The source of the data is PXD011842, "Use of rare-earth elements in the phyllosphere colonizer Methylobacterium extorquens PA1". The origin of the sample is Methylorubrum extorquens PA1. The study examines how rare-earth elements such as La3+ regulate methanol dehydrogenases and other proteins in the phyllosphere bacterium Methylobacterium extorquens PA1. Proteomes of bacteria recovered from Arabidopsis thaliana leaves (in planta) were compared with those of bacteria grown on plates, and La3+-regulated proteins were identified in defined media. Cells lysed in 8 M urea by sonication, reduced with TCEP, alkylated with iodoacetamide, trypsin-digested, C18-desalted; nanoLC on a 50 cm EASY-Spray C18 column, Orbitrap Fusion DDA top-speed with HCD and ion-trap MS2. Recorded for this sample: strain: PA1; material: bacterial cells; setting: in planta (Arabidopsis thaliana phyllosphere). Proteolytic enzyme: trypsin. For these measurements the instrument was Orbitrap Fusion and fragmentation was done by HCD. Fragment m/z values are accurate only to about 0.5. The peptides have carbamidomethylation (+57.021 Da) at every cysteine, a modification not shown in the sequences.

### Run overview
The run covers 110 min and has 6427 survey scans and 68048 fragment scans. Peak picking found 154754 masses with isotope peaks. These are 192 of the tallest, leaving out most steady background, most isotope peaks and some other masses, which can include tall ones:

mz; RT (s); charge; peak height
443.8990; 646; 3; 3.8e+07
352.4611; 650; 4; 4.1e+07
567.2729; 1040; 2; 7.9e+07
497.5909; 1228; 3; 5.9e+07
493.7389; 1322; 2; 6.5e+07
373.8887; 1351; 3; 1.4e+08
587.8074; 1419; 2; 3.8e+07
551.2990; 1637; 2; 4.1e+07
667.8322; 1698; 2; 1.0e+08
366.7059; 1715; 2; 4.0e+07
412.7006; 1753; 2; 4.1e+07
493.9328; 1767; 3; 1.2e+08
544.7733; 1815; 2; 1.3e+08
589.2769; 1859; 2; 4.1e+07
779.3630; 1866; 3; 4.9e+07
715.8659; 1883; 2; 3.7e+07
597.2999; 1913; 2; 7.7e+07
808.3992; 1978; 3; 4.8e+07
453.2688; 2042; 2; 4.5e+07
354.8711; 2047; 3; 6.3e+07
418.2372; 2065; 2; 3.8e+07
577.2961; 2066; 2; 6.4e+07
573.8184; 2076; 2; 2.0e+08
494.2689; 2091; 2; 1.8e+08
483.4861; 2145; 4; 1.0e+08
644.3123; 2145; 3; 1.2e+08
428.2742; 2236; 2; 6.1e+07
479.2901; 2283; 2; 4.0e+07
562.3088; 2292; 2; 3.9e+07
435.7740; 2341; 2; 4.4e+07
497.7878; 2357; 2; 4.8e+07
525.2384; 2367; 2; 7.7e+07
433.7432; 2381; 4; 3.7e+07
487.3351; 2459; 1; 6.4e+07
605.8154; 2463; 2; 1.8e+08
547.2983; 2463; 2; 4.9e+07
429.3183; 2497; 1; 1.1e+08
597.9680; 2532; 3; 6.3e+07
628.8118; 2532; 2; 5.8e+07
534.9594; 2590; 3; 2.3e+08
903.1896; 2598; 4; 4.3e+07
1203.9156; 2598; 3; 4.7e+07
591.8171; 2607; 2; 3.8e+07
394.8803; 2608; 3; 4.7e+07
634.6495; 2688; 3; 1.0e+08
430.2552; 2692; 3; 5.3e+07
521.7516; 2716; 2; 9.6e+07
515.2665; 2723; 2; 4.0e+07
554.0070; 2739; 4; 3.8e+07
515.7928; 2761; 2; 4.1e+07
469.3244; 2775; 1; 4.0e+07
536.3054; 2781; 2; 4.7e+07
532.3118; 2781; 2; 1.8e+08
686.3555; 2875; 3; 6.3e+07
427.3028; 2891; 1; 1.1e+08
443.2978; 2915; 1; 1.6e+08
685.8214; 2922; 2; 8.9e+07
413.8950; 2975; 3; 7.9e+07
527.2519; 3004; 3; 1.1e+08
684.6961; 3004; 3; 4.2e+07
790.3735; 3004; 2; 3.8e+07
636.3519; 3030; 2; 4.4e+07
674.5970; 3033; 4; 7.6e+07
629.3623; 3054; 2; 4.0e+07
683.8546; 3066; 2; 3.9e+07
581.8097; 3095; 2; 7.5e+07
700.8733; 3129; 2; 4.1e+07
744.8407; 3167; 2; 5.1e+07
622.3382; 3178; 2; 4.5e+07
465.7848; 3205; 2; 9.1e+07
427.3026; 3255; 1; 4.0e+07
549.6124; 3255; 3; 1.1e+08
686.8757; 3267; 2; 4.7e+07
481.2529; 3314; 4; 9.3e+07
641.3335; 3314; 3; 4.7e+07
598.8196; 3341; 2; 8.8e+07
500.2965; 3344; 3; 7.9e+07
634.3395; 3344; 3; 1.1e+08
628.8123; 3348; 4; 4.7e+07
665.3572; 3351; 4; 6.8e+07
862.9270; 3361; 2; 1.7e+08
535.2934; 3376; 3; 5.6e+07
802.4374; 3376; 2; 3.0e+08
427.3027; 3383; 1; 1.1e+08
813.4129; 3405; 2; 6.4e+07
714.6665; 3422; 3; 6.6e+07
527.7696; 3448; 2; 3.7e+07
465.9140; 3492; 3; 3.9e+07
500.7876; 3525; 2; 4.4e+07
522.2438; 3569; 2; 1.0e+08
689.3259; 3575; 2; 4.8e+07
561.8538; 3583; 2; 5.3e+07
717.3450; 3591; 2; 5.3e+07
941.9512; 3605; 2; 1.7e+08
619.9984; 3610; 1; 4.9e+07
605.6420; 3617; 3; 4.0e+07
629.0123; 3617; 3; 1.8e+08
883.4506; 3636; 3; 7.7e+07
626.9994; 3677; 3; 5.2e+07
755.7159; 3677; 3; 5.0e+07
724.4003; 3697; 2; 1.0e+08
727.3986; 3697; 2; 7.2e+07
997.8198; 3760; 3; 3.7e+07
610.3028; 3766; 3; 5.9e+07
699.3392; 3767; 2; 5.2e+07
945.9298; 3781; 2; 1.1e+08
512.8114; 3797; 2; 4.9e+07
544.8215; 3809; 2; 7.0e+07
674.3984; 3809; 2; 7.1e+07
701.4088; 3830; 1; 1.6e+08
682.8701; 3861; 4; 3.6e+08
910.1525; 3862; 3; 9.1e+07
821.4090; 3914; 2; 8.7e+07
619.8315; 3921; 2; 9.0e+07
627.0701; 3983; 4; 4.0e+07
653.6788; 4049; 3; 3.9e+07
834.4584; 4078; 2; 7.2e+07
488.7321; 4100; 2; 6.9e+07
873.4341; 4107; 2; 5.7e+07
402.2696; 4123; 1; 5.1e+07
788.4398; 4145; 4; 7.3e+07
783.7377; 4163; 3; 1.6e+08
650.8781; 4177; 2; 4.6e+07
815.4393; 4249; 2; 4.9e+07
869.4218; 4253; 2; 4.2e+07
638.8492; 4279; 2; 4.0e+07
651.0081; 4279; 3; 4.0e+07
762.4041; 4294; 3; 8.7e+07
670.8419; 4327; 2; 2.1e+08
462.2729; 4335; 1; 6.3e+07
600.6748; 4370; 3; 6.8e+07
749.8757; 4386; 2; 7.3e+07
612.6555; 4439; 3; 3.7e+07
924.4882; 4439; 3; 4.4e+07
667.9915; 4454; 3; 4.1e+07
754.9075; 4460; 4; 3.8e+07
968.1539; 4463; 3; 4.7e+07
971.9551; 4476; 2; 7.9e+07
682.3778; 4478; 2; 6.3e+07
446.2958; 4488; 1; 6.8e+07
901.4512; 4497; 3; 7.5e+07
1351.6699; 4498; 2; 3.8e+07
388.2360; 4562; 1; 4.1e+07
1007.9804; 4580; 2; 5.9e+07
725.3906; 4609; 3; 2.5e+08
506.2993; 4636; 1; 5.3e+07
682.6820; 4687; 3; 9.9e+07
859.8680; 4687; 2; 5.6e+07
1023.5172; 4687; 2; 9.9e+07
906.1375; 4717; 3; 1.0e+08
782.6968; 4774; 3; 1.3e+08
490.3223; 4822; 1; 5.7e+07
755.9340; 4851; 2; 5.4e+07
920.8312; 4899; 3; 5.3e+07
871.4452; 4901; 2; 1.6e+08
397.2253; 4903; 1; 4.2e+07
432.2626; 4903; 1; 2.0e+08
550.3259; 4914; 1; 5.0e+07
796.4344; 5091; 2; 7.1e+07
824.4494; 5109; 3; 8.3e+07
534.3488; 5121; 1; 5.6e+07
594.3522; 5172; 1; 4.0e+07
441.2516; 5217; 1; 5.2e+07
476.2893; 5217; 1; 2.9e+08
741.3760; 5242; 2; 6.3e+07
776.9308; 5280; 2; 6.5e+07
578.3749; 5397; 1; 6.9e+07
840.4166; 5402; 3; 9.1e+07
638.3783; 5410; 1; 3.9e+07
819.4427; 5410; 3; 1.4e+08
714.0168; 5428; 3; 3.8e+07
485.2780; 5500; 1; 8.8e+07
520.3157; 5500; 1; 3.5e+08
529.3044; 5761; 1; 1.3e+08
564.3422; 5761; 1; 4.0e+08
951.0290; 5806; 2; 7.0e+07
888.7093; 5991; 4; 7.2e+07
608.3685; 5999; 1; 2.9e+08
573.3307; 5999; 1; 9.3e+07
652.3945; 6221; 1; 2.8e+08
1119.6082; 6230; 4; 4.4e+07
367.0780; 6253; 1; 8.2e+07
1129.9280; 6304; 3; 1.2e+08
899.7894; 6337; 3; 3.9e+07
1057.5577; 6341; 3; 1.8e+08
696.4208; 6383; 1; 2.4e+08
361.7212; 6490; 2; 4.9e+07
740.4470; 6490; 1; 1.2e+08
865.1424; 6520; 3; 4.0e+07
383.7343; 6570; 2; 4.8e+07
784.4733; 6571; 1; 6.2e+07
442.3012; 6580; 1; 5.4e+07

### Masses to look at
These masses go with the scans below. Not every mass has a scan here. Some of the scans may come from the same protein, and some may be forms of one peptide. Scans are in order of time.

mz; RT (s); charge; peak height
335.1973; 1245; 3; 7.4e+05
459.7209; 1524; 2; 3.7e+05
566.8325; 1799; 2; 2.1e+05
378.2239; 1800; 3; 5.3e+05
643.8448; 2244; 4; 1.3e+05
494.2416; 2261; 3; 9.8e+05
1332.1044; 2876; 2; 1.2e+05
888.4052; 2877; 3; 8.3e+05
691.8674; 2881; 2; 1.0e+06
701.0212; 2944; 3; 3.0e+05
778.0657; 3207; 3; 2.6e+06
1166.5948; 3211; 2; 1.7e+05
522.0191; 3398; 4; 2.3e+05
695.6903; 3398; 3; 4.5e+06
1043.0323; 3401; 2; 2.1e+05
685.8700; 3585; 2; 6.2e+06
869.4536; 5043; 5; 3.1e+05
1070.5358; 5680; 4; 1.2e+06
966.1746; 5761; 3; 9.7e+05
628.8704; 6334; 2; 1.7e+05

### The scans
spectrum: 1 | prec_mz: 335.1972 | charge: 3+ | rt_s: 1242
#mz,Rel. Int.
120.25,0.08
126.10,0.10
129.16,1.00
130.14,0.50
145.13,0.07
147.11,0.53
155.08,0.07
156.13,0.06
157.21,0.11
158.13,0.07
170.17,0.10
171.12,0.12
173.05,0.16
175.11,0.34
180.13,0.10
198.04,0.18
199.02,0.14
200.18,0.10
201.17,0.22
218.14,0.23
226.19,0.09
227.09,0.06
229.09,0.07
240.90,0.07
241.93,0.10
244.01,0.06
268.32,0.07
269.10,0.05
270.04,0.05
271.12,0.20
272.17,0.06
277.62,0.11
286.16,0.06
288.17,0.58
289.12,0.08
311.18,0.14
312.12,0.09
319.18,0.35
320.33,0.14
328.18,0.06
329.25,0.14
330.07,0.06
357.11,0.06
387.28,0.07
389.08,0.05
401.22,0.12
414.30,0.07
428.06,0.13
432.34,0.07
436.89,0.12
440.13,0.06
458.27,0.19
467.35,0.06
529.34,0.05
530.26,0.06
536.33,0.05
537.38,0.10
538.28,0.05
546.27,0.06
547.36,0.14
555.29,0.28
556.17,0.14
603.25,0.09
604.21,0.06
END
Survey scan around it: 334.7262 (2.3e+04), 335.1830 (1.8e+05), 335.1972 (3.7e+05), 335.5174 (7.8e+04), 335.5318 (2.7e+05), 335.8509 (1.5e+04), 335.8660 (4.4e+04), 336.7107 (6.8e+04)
Peptide matches: unknown

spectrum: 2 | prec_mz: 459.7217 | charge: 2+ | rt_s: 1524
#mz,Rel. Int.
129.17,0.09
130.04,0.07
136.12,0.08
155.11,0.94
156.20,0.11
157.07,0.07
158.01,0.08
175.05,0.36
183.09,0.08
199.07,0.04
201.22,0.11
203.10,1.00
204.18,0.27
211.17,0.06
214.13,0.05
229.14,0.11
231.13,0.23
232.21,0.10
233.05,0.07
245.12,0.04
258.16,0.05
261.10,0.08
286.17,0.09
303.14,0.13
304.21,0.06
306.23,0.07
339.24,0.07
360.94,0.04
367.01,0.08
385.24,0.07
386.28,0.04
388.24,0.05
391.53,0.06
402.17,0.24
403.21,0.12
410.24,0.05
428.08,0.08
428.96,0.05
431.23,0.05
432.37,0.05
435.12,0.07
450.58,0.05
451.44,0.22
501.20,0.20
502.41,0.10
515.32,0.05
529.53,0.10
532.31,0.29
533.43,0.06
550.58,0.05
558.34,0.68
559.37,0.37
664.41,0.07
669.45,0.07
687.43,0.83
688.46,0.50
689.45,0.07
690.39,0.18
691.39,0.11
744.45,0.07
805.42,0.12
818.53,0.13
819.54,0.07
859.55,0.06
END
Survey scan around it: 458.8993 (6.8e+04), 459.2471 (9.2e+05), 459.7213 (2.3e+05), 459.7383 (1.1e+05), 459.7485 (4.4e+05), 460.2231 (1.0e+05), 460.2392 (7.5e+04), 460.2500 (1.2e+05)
Peptide matches:
1) IDGTPEMR, probability 0.99
Explained peaks: 175.05 y1 | 201.22 a2 | 211.17 b2-18 | 229.14 b2 | 258.16 a3 | 286.17 b3 | 306.23 y2 | 435.12 y3 | 515.32 y4-17 | 532.31 y4 | 533.43 y4+i | 690.39 y6 | 744.45 b7 | 805.42 y7

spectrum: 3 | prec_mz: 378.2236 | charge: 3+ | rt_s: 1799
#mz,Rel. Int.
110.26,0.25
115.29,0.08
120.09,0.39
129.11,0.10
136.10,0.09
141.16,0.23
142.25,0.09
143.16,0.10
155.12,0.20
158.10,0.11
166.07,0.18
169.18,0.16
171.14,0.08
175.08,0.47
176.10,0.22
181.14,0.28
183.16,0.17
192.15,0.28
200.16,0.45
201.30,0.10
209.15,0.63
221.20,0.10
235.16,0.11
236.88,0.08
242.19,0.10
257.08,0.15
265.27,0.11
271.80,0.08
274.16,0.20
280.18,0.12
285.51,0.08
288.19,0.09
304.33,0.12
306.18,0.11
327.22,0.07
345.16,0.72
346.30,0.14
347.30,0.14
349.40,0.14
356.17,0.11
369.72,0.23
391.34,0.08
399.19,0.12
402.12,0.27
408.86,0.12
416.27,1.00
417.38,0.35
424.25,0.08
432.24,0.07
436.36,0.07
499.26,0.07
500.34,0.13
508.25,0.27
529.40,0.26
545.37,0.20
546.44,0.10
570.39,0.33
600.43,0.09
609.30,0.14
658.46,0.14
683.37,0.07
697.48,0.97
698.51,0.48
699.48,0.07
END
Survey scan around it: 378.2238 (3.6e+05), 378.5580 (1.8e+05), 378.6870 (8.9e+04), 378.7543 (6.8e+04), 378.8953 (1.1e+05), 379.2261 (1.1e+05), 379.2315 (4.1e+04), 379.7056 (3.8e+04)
Peptide matches:
1) NLAHPALAAVR, probability 0.99
Explained peaks: 158.10 y1-17 | 175.08 y1 | 200.16 a2 | 265.27 y5^2 | 274.16 y2 | 327.22 y3-18 | 345.16 y3 | 349.40 y7^2 | 399.19 y4-17 | 416.27 y4 | 417.38 y4+i | 436.36 b4 | 529.40 y5 | 600.43 y6 | 697.48 y7 | 698.51 y7+i

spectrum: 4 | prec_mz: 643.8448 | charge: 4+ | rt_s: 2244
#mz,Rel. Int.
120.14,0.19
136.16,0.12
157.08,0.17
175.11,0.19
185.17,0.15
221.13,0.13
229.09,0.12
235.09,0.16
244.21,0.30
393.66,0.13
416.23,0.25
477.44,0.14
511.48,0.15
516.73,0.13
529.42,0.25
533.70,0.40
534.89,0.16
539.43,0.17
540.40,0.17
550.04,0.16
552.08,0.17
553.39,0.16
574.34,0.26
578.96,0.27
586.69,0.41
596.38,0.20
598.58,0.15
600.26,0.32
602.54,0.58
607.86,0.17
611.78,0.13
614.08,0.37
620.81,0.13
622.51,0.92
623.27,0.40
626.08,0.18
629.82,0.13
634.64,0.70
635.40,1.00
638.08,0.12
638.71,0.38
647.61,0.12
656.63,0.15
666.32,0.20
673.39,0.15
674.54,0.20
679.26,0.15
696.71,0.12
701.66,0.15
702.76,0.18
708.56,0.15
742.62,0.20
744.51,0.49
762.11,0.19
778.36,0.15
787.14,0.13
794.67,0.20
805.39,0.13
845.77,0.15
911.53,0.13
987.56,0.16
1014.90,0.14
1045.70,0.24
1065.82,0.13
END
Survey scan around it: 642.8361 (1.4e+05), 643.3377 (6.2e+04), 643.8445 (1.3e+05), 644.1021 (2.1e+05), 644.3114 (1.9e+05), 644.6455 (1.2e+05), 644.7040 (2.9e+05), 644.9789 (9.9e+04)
Peptide matches: no reliable match

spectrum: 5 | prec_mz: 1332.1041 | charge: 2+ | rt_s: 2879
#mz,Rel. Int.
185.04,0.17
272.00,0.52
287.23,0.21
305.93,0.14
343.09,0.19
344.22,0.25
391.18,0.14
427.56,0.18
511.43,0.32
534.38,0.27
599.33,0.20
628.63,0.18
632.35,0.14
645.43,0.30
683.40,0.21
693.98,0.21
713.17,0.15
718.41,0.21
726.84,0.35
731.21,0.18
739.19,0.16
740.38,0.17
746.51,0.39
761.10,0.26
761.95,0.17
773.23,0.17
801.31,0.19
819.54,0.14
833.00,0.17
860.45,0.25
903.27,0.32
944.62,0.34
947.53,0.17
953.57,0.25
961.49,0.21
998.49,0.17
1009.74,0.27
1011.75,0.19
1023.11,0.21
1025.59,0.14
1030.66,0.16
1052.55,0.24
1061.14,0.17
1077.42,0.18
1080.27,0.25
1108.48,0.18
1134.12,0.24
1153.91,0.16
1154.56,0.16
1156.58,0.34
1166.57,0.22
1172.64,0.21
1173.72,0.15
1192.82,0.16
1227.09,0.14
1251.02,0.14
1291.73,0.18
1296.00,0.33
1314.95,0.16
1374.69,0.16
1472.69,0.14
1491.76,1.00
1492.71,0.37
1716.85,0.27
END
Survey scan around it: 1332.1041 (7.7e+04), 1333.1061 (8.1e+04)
Peptide matches:
1) SEDPDGMAGSPQPGPSQGEVQTPAAPR, probability 0.90
Explained peaks: 272.00 y2 | 343.09 y3 | 511.43 y5 | 740.38 y7 | 746.51 y15^2 | 860.45 b9 | 947.53 b10 | 1025.59 y10 | 1154.56 b12-18 | 1166.57 y24^2 | 1172.64 b12 | 1173.72 b12+i | 1491.76 y15 | 1492.71 y15+i | 1716.85 y17

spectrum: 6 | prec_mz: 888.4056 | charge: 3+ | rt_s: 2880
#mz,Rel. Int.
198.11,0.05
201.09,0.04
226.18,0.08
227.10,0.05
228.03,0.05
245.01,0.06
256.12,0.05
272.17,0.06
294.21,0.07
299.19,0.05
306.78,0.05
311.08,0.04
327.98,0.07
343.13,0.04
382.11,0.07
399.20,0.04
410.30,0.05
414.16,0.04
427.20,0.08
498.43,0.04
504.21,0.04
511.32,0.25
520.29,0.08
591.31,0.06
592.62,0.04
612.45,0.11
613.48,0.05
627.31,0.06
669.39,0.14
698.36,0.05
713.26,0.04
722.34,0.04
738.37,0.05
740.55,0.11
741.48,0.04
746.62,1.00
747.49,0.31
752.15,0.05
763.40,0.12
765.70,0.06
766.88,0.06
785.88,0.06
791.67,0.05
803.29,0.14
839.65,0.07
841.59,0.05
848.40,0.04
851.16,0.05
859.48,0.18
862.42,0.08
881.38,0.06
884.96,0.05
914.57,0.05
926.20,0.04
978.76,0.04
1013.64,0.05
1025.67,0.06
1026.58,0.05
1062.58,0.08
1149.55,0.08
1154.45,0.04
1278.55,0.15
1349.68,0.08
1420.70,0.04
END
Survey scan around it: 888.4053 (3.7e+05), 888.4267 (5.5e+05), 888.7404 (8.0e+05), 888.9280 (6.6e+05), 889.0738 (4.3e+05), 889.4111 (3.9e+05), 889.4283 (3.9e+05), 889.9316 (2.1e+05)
The same neutral mass as scan 5, in a different charge state and at about the same time. The peaks in common include scan 5's y2, y3, y5, y7, y10 and y15^2.
Peptide matches:
1) SEDPDGMAGSPQPGPSQGEVQTPAAPR, probability 0.90
Explained peaks: 272.17 y2 | 306.78 y6^2 | 343.13 y3 | 414.16 y4 | 511.32 y5 | 612.45 y6 | 613.48 y6+i | 669.39 y13^2 | 740.55 y7 | 741.48 y7+i | 746.62 y15^2 | 803.29 b8 | 848.40 b18^2 | 1025.67 y10 | 1154.45 b12-18

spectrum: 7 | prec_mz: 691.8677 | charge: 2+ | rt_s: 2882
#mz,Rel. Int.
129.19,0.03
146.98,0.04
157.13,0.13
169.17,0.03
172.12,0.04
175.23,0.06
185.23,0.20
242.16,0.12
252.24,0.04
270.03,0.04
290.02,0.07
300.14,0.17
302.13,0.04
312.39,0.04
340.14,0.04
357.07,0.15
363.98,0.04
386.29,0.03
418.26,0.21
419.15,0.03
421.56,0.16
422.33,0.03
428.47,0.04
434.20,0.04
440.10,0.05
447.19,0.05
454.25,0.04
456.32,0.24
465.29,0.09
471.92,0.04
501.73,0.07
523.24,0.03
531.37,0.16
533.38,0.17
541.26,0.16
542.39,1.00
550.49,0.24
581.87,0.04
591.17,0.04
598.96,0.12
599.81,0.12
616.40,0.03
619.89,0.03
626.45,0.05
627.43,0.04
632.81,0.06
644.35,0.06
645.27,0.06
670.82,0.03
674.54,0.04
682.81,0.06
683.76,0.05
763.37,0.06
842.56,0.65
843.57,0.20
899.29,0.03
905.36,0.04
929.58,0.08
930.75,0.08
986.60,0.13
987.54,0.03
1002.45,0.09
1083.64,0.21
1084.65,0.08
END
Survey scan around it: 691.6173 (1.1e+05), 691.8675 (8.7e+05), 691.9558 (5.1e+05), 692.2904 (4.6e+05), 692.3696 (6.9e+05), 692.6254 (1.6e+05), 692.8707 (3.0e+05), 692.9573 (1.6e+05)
Peptide matches:
1) LADPGSPTLIQDR, probability 0.99
Explained peaks: 157.13 y1-18 or a2 | 175.23 y1 | 185.23 b2 | 300.14 b3 | 418.26 y3 | 419.15 y3+i | 454.25 b5 | 456.32 y8-18^2 | 465.29 y8^2 | 523.24 b6-18 | 531.37 y4 | 533.38 y10-18^2 | 541.26 b6 | 542.39 y10^2 | 599.81 y11^2 | 644.35 y5 | 842.56 y7 | 843.57 y7+i | 929.58 y8 | 986.60 y9 | 987.54 y9+i | 1083.64 y10 | 1084.65 y10+i

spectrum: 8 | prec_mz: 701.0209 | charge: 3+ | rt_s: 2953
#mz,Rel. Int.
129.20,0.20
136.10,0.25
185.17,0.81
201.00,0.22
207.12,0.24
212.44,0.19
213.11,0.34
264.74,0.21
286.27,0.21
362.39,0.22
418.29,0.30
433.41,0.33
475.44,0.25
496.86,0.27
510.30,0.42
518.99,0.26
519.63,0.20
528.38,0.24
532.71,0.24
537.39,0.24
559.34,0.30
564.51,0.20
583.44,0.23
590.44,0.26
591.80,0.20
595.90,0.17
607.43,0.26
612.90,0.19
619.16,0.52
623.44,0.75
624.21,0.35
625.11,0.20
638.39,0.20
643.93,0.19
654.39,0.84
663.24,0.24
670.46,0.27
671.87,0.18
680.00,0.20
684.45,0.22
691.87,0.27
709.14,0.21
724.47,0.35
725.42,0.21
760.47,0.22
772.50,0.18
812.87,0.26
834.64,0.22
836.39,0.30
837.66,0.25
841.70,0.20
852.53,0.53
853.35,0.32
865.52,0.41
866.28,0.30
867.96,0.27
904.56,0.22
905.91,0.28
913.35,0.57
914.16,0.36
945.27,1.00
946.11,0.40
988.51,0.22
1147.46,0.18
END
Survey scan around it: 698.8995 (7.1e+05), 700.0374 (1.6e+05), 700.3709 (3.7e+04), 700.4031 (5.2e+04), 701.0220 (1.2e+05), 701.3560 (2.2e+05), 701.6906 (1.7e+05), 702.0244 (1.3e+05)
Peptide matches:
1) VIPGDRLDPNTAQTPGM(+15.99)FR, probability 0.85
Explained peaks: 185.17 a2 | 623.44 y5 | 638.39 b6 | 724.47 y6 | 725.42 y6+i | 852.53 y7 | 853.35 y7+i | 867.96 y15^2 | 945.27 y17^2

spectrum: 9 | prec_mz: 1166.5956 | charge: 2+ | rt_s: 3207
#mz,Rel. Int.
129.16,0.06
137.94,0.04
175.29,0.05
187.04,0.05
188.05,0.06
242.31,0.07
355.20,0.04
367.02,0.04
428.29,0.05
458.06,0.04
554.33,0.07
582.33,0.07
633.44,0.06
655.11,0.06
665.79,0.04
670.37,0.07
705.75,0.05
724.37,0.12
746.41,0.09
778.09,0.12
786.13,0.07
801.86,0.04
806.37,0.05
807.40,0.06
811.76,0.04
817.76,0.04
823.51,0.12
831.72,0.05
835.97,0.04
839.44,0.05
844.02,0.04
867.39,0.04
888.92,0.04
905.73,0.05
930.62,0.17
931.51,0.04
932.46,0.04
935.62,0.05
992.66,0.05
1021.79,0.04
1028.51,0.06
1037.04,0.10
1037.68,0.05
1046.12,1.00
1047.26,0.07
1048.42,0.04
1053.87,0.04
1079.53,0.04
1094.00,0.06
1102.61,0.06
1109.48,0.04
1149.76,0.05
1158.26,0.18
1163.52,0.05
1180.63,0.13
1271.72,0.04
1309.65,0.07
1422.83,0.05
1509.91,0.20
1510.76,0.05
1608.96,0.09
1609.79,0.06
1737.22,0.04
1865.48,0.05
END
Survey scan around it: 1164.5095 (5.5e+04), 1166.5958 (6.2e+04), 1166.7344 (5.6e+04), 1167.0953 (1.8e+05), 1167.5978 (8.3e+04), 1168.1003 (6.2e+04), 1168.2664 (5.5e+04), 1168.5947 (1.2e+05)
Peptide matches:
1) KLPEGAQVSLETSGETGQMTIR, probability 0.99
Explained peaks: 175.29 y1 | 242.31 b2 | 724.37 b7 | 746.41 y14-18^2 | 823.51 b8 | 935.62 y8 | 992.66 y9 | 1037.04 y20-18^2 | 1046.12 y20^2 | 1079.53 y10 | 1102.61 y21^2 | 1163.52 y11-17 | 1180.63 y11 | 1309.65 y12 | 1422.83 y13 | 1509.91 y14 | 1510.76 y14+i | 1608.96 y15

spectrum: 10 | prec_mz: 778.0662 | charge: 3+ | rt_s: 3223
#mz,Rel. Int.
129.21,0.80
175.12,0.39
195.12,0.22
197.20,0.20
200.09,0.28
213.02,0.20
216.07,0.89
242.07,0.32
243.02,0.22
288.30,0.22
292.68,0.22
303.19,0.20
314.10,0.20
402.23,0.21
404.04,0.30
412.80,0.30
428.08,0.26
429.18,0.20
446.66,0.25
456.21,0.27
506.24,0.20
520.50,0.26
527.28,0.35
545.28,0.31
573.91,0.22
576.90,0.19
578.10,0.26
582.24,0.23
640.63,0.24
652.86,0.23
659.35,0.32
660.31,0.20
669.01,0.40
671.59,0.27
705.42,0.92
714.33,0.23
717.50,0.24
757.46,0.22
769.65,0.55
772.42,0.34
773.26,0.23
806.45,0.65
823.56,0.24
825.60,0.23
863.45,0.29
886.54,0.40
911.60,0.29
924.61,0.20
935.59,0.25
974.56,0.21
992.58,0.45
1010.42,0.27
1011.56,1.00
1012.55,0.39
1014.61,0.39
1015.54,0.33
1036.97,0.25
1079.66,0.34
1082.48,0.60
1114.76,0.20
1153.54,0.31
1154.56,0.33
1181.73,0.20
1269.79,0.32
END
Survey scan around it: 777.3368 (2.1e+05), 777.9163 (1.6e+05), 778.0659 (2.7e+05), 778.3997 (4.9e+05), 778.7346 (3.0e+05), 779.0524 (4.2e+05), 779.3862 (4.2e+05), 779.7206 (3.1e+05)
Same neutral mass as scan 9, in a different charge state and at about the same time. Recurring here: that scan's b8, y1, y8 and y9.
Peptide matches:
1) KLPEGAQVSLETSGETGQMTIR, probability 0.99
Explained peaks: 175.12 y1 | 195.12 y3^2 | 288.30 y2 | 576.90 b11^2 | 705.42 y6 | 772.42 precursor-18^3 | 806.45 y7 | 823.56 b8 | 935.59 y8 | 974.56 y9-18 | 992.58 y9 | 1079.66 b21^2 or y10

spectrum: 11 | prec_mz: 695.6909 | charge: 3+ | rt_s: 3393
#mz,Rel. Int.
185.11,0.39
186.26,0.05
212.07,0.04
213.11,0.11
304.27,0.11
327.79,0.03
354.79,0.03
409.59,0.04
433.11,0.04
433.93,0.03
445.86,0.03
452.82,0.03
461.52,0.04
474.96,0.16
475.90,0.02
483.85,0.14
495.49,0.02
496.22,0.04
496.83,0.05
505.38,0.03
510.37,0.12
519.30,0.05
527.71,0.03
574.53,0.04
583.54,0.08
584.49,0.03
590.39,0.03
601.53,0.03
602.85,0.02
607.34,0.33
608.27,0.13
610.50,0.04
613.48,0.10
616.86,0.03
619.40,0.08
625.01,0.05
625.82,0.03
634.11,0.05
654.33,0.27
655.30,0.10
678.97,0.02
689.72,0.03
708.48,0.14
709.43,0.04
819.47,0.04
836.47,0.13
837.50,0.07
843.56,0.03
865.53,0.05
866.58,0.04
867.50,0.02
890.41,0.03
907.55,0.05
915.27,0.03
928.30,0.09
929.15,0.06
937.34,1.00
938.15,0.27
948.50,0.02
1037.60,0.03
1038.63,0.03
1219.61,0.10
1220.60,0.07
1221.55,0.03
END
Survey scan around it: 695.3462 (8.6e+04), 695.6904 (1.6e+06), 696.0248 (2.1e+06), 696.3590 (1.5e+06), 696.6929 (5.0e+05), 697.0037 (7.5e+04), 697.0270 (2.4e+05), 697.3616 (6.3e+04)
Relative to scan 8, the neutral mass is about 15.99 Da lighter. Moved by the same mass, divided by the ion's charge: that scan's y5 to 607.34, y6 to 708.48, y7 to 836.47, y17^2 to 937.34.
Peptide matches:
1) VIPGDRLDPNTAQTPGMFR, probability 0.90
Explained peaks: 185.11 a2 | 213.11 b2 | 304.27 y2-18 or y5^2 | 510.37 y4 | 607.34 y5 | 608.27 y5+i | 619.40 y17-18^3 or y17-17^3 | 708.48 y6 | 709.43 y6+i | 819.47 y7-17 | 836.47 y7 | 837.50 y7+i | 907.55 y8 | 928.30 y17-18^2 | 937.34 y17^2 | 1219.61 y11 | 1220.60 y11+i

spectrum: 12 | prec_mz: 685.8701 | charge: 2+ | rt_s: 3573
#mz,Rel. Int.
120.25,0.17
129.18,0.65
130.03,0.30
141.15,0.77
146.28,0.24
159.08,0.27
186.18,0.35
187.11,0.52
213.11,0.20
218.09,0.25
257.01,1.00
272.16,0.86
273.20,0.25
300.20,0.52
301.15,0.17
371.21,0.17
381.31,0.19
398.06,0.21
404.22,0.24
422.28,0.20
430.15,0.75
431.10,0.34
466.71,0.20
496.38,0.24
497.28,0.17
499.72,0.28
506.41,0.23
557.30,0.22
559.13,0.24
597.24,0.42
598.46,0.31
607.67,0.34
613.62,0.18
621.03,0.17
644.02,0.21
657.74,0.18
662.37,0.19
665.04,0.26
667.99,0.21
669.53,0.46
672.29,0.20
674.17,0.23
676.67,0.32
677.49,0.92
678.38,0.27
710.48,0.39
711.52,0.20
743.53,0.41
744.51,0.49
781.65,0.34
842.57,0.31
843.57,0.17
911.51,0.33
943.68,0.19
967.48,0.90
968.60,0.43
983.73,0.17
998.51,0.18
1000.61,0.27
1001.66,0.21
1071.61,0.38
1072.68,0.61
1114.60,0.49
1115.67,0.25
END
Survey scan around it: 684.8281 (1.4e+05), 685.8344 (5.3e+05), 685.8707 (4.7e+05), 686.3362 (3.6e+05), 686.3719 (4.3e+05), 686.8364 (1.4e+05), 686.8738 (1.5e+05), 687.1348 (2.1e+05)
Peptide matches:
1) IWAGTVAIEPDAK, probability 0.99
Explained peaks: 129.18 y1-18 | 159.08 W immonium | 218.09 y2 | 272.16 a2 | 300.20 b2 | 371.21 b3 | 430.15 y4 | 559.13 y5 | 672.29 y6 | 676.67 precursor-18^2 | 743.53 y7 | 842.57 y8 | 843.57 y8+i | 943.68 y9 | 1000.61 y10 | 1001.66 y10+i | 1071.61 y11

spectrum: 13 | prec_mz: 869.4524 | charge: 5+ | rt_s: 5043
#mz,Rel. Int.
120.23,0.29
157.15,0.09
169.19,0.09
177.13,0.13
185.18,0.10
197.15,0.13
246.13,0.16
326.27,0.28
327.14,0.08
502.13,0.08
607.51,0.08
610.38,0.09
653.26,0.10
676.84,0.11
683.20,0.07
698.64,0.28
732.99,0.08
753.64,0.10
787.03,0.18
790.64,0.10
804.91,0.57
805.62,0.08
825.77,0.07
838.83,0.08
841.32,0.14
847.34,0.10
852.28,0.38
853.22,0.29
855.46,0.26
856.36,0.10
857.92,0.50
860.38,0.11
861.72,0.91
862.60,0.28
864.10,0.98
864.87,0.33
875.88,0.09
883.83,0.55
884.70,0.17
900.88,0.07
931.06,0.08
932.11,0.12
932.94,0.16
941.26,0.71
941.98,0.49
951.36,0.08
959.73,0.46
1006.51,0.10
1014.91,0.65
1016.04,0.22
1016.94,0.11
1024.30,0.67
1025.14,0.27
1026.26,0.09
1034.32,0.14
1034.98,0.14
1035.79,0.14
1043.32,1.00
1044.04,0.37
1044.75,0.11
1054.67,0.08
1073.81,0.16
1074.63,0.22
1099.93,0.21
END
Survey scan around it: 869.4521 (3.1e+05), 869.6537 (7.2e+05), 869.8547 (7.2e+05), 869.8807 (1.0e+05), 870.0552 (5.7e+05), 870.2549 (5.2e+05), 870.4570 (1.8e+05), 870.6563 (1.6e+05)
Peptide matches: not identified

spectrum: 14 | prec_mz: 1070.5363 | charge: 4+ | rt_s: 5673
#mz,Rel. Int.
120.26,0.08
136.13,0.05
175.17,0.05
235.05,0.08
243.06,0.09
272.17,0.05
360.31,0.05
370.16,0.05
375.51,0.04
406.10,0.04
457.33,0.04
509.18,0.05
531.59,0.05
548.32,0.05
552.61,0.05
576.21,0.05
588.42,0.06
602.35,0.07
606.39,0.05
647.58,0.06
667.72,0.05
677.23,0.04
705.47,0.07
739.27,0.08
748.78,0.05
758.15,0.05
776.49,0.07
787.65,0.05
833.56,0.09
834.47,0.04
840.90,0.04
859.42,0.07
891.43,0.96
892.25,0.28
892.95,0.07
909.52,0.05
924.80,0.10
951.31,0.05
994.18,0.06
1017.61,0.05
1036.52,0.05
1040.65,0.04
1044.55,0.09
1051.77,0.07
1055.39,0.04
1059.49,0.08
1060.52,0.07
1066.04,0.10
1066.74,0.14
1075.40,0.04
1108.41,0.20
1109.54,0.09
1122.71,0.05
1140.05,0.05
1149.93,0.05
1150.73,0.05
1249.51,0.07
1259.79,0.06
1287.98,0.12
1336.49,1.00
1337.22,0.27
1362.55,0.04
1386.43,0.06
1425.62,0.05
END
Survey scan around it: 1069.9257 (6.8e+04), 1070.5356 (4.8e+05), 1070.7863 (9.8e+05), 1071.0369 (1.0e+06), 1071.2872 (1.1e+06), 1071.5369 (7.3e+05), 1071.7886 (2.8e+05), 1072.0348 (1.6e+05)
Peptide matches:
1) LEYVAEAGPGDFIFVPPYVPHQEINASTDEPLHCVLVR, probability 0.90
Explained peaks: 120.26 F immonium | 136.13 Y immonium | 175.17 y1 | 243.06 b2 | 406.10 b3 | 576.21 b5 | 705.47 b6 | 739.27 y19^3 | 776.49 b7 | 833.56 b8 | 834.47 b8+i | 891.43 y23^3 | 1066.04 precursor-18^4 | 1108.41 y19^2 | 1122.71 y9 | 1249.51 b12 | 1287.98 y22^2 | 1336.49 y23^2 | 1362.55 b13

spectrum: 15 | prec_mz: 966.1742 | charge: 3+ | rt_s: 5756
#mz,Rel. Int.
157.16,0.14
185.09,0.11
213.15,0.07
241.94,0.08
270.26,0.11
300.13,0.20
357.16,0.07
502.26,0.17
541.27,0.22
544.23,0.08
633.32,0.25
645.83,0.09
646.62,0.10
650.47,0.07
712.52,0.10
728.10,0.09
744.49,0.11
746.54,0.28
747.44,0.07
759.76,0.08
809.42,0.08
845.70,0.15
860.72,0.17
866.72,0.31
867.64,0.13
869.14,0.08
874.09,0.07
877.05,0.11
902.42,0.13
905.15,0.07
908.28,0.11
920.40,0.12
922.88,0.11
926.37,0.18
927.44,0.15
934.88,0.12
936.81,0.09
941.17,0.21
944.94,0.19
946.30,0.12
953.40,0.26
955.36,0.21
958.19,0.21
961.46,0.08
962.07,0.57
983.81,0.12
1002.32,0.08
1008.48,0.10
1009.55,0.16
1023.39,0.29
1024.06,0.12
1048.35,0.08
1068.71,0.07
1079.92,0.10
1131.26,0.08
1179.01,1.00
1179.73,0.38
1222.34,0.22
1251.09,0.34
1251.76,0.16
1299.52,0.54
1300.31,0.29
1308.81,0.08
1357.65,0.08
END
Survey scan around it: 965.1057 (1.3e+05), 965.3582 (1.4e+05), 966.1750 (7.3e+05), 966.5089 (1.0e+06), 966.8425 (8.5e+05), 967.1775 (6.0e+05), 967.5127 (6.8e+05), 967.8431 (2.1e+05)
Relative to scan 7, the neutral mass is about 1513.78 Da heavier. The peaks in common include scan 7's b2, b3 and b6. Moved by the same mass, divided by the ion's charge: that scan's y8^2 to 1222.34 (y22^2 here), y10^2 to 1299.52 (y24^2 here).
Peptide matches:
1) LADPGSPTLIQDRDGAPALYVLMPMRV, probability 0.99
Explained peaks: 157.16 a2 | 185.09 b2 | 300.13 b3 | 502.26 y4 | 541.27 b6 | 633.32 y5 | 746.54 y6 | 747.44 y6+i | 866.72 y24^3 | 902.42 y16^2 | 905.15 y25^3 | 944.94 b19^2 | 1008.48 y8 | 1023.39 y18^2 | 1079.92 y19^2 | 1179.01 y21^2 | 1222.34 y22^2 | 1251.09 y23^2 | 1299.52 y24^2

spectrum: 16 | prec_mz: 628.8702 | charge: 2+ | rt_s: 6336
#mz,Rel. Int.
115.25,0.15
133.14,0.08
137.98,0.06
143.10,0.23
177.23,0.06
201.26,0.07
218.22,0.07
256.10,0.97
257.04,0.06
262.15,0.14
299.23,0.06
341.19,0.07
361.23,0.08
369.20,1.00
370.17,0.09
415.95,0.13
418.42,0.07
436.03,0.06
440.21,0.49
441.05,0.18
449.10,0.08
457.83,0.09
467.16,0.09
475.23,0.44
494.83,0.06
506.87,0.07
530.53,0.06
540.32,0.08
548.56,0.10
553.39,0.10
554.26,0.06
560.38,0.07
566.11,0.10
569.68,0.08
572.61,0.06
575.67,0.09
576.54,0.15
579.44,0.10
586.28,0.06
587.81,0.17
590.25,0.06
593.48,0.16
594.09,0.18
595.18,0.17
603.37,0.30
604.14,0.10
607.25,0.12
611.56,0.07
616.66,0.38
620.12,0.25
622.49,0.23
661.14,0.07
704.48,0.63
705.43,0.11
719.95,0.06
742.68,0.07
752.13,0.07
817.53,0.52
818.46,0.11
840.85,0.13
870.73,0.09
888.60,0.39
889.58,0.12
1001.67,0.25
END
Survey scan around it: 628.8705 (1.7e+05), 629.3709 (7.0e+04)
Peptide matches:
1) LLRGLTVGNDAK, probability 0.85
Explained peaks: 201.26 y2-17 | 218.22 y2 | 440.21 b4 | 441.05 b4+i | 506.87 y10-18^2 | 553.39 b5 | 572.61 y11^2 | 586.28 y6-17 | 603.37 y6 | 620.12 precursor-18^2 | 704.48 y7 | 705.43 y7+i | 817.53 y8 | 818.46 y8+i

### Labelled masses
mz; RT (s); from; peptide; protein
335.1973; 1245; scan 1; not assigned; -
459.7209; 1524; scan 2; IDGTPEMR; tRNA threonylcarbamoyladenosine biosynthesis protein TsaE (B7KSJ2)
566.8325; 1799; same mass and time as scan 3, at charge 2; NLAHPALAAVR; tRNA threonylcarbamoyladenosine biosynthesis protein TsaE (B7KSJ2)
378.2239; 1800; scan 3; NLAHPALAAVR; tRNA threonylcarbamoyladenosine biosynthesis protein TsaE (B7KSJ2)
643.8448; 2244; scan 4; not assigned; -
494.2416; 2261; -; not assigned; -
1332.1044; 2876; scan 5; SEDPDGMAGSPQPGPSQGEVQTPAAPR; tRNA threonylcarbamoyladenosine biosynthesis protein TsaE (B7KSJ2)
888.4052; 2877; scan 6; SEDPDGMAGSPQPGPSQGEVQTPAAPR; tRNA threonylcarbamoyladenosine biosynthesis protein TsaE (B7KSJ2)
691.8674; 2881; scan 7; LADPGSPTLIQDR; Beta sliding clamp (A0A1S1P3S5)
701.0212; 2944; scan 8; VIPGDRLDPNTAQTPGM(+15.99)FR; Putative mannose-6-phosphate isomerase (A0A2N9AW56)
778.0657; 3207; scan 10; KLPEGAQVSLETSGETGQMTIR; Beta sliding clamp (A0A1S1P3S5)
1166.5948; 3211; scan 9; KLPEGAQVSLETSGETGQMTIR; Beta sliding clamp (A0A1S1P3S5)
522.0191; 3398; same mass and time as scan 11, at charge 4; VIPGDRLDPNTAQTPGMFR; Putative mannose-6-phosphate isomerase (A0A2N9AW56)
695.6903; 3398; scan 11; VIPGDRLDPNTAQTPGMFR; Putative mannose-6-phosphate isomerase (A0A2N9AW56)
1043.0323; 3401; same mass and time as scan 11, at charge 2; VIPGDRLDPNTAQTPGMFR; Putative mannose-6-phosphate isomerase (A0A2N9AW56)
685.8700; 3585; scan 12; IWAGTVAIEPDAK; Putative mannose-6-phosphate isomerase (A0A2N9AW56)
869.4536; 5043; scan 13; not assigned; -
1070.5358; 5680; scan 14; LEYVAEAGPGDFIFVPPYVPHQEINASTDEPLHCVLVR; Putative mannose-6-phosphate isomerase (A0A2N9AW56)
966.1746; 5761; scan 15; LADPGSPTLIQDRDGAPALYVLMPMRV; Beta sliding clamp (A0A1S1P3S5)
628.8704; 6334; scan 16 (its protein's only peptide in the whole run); LLRGLTVGNDAK; Polysaccharide biosynthesis tyrosine autokinase (A0AAX3WF02) (rests on one peptide)

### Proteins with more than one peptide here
- Scans 2, 3, 5 and 6: 3 peptides of tRNA threonylcarbamoyladenosine biosynthesis protein TsaE (Mchl_4895, B7KSJ2, Methylorubrum extorquens). These scans cover residues 2-28, 170-177 and 510-520 of its 542 residues.
- Scans 7, 9, 10 and 15: 3 peptides of Beta sliding clamp (BK022_04225, A0A1S1P3S5, Methylorubrum extorquens). These scans cover residues 80-101 and 347-373 of its 373 residues.
- Scans 8, 11, 12 and 14: 3 peptides of Putative mannose-6-phosphate isomerase (TK0001_4962, A0A2N9AW56, Methylorubrum extorquens). These scans cover residues 49-67, 81-93 and 121-158 of its 190 residues.